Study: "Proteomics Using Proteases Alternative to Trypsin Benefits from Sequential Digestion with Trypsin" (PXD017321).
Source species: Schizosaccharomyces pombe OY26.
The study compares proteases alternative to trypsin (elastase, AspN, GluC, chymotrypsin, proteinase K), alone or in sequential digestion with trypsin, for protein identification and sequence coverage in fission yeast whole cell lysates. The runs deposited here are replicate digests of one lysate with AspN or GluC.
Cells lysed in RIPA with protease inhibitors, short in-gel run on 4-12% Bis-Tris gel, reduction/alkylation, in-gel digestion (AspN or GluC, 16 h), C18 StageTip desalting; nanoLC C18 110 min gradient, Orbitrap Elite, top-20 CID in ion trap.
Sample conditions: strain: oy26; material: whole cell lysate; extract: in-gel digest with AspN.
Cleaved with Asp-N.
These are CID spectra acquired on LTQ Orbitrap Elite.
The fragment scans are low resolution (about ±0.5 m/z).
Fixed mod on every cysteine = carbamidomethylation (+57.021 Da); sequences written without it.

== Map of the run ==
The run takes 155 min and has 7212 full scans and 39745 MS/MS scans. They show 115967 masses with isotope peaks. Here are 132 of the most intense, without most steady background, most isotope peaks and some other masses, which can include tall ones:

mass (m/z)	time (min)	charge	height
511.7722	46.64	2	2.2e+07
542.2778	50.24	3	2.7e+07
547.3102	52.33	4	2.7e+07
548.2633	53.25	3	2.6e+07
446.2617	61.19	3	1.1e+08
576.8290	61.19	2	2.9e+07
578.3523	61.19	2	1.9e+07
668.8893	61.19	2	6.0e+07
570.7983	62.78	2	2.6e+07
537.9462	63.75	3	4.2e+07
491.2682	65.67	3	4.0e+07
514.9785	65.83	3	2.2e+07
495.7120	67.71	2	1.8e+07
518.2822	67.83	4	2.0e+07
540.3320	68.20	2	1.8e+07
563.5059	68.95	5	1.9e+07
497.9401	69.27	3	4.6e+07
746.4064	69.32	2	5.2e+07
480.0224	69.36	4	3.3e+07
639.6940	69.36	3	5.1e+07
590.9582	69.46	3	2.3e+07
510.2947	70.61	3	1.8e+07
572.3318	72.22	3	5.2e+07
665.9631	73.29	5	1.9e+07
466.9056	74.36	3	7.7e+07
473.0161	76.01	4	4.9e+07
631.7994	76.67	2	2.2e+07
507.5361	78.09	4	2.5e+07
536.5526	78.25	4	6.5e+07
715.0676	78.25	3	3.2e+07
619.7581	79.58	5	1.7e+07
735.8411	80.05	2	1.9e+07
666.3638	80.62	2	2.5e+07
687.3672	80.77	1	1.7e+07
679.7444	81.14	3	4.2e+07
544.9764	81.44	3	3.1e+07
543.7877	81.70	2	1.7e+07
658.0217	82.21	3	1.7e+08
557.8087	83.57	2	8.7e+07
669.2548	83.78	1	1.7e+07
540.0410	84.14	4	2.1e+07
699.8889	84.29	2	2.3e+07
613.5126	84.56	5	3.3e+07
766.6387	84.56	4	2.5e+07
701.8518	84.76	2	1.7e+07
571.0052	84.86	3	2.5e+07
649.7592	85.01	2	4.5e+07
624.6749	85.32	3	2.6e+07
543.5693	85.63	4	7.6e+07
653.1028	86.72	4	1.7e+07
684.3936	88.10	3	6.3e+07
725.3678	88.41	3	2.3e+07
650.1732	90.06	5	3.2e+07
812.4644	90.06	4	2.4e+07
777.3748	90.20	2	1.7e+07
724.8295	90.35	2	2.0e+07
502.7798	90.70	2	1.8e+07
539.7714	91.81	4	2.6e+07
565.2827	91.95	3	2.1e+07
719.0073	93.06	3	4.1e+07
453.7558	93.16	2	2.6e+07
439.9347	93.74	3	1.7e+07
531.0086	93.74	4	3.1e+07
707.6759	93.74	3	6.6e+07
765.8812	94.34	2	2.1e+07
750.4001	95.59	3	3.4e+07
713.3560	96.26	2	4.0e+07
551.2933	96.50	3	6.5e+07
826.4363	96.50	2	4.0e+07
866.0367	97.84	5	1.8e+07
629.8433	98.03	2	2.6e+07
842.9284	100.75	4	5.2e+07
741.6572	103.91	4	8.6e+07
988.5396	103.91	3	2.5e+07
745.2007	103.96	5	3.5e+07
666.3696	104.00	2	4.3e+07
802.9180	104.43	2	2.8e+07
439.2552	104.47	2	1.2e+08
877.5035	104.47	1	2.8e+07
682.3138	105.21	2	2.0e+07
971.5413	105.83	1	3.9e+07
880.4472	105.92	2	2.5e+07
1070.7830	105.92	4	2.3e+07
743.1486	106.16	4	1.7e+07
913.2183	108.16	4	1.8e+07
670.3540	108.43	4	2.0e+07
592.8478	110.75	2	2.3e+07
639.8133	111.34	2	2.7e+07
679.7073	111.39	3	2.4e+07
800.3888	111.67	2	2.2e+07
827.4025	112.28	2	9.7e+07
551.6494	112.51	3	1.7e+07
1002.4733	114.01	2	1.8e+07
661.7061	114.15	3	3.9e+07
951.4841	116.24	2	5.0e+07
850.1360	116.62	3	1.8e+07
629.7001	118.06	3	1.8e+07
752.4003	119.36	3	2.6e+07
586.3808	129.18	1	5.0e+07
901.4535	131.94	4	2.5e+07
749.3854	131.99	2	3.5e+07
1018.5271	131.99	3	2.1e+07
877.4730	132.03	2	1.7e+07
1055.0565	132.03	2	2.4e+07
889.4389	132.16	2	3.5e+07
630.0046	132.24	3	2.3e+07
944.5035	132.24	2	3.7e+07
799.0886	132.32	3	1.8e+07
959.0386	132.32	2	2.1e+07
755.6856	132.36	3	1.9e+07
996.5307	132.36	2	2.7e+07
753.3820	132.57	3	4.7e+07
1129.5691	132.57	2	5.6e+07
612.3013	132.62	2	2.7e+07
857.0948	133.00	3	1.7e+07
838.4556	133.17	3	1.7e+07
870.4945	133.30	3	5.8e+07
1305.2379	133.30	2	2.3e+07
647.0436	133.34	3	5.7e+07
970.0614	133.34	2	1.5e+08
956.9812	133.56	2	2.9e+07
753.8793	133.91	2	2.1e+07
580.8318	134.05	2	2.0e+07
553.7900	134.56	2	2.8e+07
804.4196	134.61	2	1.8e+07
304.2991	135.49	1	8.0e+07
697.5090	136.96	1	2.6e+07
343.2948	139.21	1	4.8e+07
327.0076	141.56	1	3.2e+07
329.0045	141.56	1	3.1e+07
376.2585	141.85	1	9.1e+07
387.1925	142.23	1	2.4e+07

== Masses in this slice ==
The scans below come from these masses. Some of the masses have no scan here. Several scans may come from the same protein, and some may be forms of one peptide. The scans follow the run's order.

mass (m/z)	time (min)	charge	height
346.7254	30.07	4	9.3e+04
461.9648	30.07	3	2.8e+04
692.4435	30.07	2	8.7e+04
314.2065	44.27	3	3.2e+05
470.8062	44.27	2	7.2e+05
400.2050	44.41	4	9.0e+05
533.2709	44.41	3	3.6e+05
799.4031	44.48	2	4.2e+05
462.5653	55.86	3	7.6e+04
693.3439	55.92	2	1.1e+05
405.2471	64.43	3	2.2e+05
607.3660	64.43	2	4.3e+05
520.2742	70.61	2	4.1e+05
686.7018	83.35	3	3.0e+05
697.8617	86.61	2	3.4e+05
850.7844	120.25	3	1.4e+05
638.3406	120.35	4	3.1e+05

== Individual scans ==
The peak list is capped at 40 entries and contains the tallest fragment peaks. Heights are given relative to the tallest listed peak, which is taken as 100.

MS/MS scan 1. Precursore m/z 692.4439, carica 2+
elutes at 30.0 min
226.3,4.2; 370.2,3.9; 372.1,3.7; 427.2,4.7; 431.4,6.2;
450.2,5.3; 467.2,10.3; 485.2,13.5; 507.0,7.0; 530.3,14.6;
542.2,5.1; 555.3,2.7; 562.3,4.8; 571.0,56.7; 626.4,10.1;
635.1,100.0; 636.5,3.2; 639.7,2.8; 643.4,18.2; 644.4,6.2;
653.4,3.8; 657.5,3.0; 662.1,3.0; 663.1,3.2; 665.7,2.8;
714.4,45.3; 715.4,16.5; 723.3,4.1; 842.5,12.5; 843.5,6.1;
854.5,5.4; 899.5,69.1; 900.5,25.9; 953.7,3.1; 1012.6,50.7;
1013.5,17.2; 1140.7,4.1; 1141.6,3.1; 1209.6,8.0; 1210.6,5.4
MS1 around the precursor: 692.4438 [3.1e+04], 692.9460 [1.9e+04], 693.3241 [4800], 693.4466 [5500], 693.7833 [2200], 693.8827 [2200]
Ion assignments: 431.4 = y3, 530.3 = y4, 643.4 = y5, 714.4 = y6, 842.5 = y7, 899.5 = y8, 450.2 = y8 2+, 1012.6 = y9, 1140.7 = y10, 571.0 = y10 2+, 635.1 = y11 2+, 372.1 = b3, 485.2 = b4, 542.2 = b5, 854.5 = b8, 953.7 = b9, 1209.6 = b11, 467.2 = b4-H2O, 653.4 = b6-NH3, 723.3 = b7-H2O, 626.4 = y5-NH3 or y11-NH3 2+, 644.4 = y5 M+1, 715.4 = y6 M+1, 843.5 = y7 M+1, 900.5 = y8 M+1, 1013.5 = y9 M+1, 1141.6 = y10 M+1, 1210.6 = b11 M+1
First choice: DKKLGKAIVQKR
P(correct): 99%

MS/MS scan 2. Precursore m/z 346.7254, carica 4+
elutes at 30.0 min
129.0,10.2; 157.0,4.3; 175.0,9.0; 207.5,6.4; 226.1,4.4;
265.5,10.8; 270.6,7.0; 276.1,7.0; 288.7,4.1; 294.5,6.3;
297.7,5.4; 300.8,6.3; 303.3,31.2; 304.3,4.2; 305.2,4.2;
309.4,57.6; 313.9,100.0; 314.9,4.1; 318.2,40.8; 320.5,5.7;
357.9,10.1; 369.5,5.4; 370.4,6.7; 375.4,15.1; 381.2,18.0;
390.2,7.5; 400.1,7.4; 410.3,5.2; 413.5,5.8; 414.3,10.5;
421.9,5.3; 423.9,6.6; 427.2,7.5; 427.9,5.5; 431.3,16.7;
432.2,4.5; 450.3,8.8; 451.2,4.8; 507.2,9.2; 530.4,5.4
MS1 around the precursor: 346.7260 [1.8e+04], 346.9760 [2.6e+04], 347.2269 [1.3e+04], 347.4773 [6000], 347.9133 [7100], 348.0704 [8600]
The same neutral mass as scan 1, in a different charge state and at about the same time. The peaks in common include scan 1's y3, y4 and y8 2+.
Ion assignments: 175.0 = y1, 303.3 = y2, 431.3 = y3, 530.4 = y4, 357.9 = y6 2+, 421.9 = y7 2+, 450.3 = y8 2+, 507.2 = y9 2+, 381.2 = y10 3+, 427.9 = b8 2+, 414.3 = y3-NH3, 432.2 = y3 M+1
First choice: DKKLGKAIVQKR
P(correct): 99%

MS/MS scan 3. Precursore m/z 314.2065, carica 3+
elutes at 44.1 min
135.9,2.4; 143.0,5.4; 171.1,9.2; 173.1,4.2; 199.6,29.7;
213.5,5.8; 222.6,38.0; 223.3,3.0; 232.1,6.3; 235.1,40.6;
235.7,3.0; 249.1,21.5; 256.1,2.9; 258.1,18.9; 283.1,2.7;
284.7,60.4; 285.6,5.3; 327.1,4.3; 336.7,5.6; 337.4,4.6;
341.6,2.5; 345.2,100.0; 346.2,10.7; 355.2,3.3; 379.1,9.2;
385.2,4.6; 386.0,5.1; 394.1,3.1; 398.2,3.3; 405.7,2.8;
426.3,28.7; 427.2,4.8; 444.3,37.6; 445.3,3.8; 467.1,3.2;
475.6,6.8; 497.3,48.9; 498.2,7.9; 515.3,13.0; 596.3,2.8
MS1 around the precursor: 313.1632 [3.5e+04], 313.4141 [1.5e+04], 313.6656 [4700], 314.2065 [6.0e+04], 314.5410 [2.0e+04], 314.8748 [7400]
Ion assignments: 232.1 = y2, 345.2 = y3, 444.3 = y4, 222.6 = y4 2+, 515.3 = y5, 258.1 = y5 2+, 256.1 = b2, 426.3 = b4, 497.3 = b5, 249.1 = b5 2+, 596.3 = b6, 355.2 = b7 2+, 445.3 = y4 M+1, 498.2 = b5 M+1
First choice: VRAVAVLRG
P(correct): 99%

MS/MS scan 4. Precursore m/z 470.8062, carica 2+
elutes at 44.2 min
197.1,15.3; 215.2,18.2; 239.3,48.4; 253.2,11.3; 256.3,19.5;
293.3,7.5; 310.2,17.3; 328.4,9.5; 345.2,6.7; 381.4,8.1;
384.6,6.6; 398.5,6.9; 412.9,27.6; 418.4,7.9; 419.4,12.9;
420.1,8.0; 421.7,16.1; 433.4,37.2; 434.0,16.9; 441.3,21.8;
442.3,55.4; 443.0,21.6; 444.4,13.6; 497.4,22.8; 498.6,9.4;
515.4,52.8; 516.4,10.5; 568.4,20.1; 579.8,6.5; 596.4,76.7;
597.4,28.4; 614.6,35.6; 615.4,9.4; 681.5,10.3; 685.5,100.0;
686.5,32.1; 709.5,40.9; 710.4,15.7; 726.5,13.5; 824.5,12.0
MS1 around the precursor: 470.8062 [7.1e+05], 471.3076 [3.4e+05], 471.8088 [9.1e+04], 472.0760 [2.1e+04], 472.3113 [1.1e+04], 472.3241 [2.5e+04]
Same neutral mass as scan 3, at another charge and at about the same time. Shared peaks include scan 3's b2, b5, b6, y3, y4 and y5.
Ion assignments: 345.2 = y3, 444.4 = y4, 515.4 = y5, 614.6 = y6, 685.5 = y7, 256.3 = b2, 497.4 = b5, 596.4 = b6, 709.5 = b7, 433.4 = b8 2+, 215.2 = y2-NH3, 824.5 = y8-NH3, 239.3 = b2-NH3, 310.2 = b3-NH3, 568.4 = a6, 681.5 = a7, 498.6 = b5 M+1, 516.4 = y5 M+1, 615.4 = y6 M+1, 686.5 = y7 M+1, 710.4 = b7 M+1
First choice: VRAVAVLRG
P(correct): 99%

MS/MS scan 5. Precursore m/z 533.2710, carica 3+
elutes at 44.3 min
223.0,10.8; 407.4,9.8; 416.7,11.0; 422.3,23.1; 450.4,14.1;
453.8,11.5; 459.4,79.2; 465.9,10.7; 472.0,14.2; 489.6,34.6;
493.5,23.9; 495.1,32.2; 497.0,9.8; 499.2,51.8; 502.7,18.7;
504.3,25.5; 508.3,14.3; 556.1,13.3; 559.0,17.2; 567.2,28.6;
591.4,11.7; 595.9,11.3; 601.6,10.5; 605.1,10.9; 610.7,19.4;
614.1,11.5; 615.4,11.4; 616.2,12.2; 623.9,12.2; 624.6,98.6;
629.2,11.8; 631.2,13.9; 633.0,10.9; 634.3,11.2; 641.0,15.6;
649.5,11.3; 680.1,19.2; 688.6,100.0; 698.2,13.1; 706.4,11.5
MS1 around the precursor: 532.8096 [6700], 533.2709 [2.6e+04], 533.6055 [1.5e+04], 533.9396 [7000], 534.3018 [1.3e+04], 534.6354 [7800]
Ion assignments: 223.0 = y2, 472.0 = y8 2+, 614.1 = y10 2+, 649.5 = y11 2+, 706.4 = y12 2+, 495.1 = y13 3+, 499.2 = b9 2+, 624.6 = b11 2+, 688.6 = b12 2+, 459.4 = b12 3+
First choice: DANAKRGFHIHQFG
P(correct): 99%

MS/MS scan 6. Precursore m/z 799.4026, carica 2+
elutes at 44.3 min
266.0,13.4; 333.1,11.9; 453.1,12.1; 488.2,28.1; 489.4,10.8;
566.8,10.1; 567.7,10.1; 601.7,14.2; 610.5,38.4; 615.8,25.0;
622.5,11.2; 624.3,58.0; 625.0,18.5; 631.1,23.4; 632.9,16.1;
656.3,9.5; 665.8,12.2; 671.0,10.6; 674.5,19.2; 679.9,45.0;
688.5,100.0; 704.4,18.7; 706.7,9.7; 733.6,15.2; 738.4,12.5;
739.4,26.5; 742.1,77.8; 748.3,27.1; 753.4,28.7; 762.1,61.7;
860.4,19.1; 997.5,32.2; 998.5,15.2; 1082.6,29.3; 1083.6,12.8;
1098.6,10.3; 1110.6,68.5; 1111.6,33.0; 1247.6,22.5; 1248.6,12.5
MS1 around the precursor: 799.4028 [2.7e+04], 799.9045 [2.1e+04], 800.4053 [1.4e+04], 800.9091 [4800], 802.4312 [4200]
Ion assignments: 488.2 = y4, 738.4 = y6, 1098.6 = y9, 742.1 = y13 2+, 656.3 = b6, 860.4 = b8, 997.5 = b9, 1110.6 = b10, 1247.6 = b11, 624.3 = b11 2+, 688.5 = b12 2+, 762.1 = b13 2+, 333.1 = y3-H2O, 1082.6 = a10, 998.5 = b9 M+1, 1111.6 = b10 M+1, 1248.6 = b11 M+1
First choice: DANAKRGFHIHQFG
P(correct): 99%

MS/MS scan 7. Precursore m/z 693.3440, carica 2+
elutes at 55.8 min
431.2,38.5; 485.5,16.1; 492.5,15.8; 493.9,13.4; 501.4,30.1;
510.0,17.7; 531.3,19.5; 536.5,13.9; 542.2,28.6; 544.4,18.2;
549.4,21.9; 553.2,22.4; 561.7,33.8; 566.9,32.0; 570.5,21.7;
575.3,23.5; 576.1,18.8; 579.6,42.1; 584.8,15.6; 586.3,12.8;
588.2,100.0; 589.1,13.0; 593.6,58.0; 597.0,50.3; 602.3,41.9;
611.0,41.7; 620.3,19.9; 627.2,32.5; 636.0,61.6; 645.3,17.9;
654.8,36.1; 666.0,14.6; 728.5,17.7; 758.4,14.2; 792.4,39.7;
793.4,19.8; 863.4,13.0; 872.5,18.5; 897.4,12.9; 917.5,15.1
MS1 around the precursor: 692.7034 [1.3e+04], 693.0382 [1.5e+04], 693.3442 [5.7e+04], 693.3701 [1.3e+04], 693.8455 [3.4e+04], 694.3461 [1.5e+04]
Ion assignments: 897.4 = y7, 636.0 = y11 2+, 645.3 = b6, 758.4 = b7, 872.5 = b8, 611.0 = b11 2+
First choice: DSTGKRINNYAF
P(correct): 99%

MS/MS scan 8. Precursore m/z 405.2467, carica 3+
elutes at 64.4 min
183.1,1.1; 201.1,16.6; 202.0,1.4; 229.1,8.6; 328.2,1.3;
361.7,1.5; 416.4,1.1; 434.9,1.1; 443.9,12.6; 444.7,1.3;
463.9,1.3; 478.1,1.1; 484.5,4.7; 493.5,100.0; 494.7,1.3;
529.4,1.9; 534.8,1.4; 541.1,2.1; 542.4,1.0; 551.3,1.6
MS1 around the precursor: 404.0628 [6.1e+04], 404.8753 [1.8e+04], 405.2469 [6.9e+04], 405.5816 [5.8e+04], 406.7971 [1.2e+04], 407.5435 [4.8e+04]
Ion assignments: 443.9 = y8 2+, 493.5 = y9 2+, 229.1 = b2, 484.5 = y9-H2O 2+, 541.1 = y10-H2O 2+, 201.1 = a2
First choice: DIVGKTAIRIQ
P(correct): 99%

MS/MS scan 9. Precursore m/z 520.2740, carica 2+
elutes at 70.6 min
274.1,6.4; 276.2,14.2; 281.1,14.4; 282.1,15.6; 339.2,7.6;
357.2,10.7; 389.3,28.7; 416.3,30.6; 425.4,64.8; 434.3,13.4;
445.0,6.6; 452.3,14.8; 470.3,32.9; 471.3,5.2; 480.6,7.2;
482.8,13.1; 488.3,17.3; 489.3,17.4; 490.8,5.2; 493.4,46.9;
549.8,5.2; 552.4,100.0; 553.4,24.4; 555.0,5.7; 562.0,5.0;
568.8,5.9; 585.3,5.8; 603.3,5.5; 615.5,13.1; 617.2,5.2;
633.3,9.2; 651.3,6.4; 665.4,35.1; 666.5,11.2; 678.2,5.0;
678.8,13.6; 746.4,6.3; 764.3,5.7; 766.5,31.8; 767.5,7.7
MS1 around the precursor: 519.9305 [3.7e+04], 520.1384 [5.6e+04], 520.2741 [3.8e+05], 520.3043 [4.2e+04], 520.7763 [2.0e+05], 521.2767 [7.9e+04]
Ion assignments: 276.2 = y2, 389.3 = y3, 552.4 = y4, 665.4 = y5, 766.5 = y6, 434.3 = y7 2+, 274.1 = b3, 488.3 = b5, 651.3 = b6, 764.3 = b7, 357.2 = b4-H2O, 470.3 = b5-H2O, 633.3 = b6-H2O, 746.4 = b7-H2O, 471.3 = b5-H2O M+1, 553.4 = y4 M+1, 666.5 = y5 M+1, 767.5 = y6 M+1
First choice: DGTTLYLTR
P(correct): 99%

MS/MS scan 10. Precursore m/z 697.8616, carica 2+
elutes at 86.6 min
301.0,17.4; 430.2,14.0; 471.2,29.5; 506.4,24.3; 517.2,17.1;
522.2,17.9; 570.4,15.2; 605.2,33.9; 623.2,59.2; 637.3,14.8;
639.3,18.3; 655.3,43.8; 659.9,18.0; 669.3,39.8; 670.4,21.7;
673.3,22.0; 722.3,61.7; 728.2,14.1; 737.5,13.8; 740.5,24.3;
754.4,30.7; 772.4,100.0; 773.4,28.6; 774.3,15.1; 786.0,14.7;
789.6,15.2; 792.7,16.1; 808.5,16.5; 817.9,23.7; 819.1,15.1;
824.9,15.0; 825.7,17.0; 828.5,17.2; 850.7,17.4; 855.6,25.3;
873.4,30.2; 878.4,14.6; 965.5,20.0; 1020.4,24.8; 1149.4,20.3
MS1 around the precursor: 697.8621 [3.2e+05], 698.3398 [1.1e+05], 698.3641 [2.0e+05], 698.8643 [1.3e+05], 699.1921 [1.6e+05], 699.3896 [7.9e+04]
Ion assignments: 522.2 = y4, 623.2 = y5, 722.3 = y6, 878.4 = y8, 965.5 = y9, 430.2 = b4, 517.2 = b5, 673.3 = b7, 772.4 = b8, 873.4 = b9, 1020.4 = b10, 1149.4 = b11, 639.3 = b12 2+, 605.2 = y5-H2O, 655.3 = b7-H2O, 754.4 = b8-H2O, 773.4 = b8 M+1
First choice: DSKVSGVVTFEQV
P(correct): 99%

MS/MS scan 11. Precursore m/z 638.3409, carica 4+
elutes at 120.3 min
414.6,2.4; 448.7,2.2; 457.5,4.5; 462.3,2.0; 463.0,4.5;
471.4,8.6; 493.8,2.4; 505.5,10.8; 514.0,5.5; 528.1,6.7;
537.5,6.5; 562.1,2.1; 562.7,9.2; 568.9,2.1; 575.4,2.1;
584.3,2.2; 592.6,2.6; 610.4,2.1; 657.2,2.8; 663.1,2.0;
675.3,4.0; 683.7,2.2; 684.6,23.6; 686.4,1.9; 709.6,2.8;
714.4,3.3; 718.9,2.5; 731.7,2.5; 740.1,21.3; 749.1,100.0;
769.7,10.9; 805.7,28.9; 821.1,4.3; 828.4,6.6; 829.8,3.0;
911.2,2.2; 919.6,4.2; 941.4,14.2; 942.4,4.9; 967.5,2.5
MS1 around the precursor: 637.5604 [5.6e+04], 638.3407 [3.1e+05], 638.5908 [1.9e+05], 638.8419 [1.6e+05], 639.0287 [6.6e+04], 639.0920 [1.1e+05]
Ion assignments: 505.5 = y9 2+, 562.7 = y11 2+, 684.6 = y13 2+, 749.1 = y14 2+, 805.7 = y15 2+, 769.7 = y21 3+, 828.4 = b7, 941.4 = b8, 471.4 = b8 2+, 740.1 = y14-H2O 2+, 942.4 = b8 M+1
First choice: DELRSLNLIEEDGGALLIDLSKH
P(correct): 99%

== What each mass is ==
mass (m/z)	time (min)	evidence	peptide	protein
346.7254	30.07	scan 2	DKKLGKAIVQKR	mrs1
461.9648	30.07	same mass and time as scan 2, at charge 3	DKKLGKAIVQKR	mrs1
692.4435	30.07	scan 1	DKKLGKAIVQKR	mrs1
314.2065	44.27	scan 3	VRAVAVLRG	sod1
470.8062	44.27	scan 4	VRAVAVLRG	sod1
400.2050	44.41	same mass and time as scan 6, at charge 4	DANAKRGFHIHQFG	sod1
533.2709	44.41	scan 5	DANAKRGFHIHQFG	sod1
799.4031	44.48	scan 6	DANAKRGFHIHQFG	sod1
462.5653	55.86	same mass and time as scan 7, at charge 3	DSTGKRINNYAF	mrs1
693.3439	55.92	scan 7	DSTGKRINNYAF	mrs1
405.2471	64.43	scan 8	DIVGKTAIRIQ	mrs1
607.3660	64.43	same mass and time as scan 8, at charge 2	DIVGKTAIRIQ	mrs1
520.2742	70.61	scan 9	DGTTLYLTR	mrs1
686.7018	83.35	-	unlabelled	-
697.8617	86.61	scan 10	DSKVSGVVTFEQV	sod1
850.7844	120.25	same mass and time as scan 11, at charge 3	DELRSLNLIEEDGGALLIDLSKH	mrs1
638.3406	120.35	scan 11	DELRSLNLIEEDGGALLIDLSKH	mrs1

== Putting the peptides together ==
- Scans 1, 2, 7, 8, 9 and 11: 5 peptides of Probable arginine--tRNA ligase, cytoplasmic (mrs1, O74781). These scans cover residues 319-362 and 463-485 of its 618 residues.
- Scans 3, 4, 5, 6 and 10: 3 peptides of Superoxide dismutase [Cu-Zn] (sod1, P28758). These scans cover residues 2-23 and 39-52 of its 154 residues.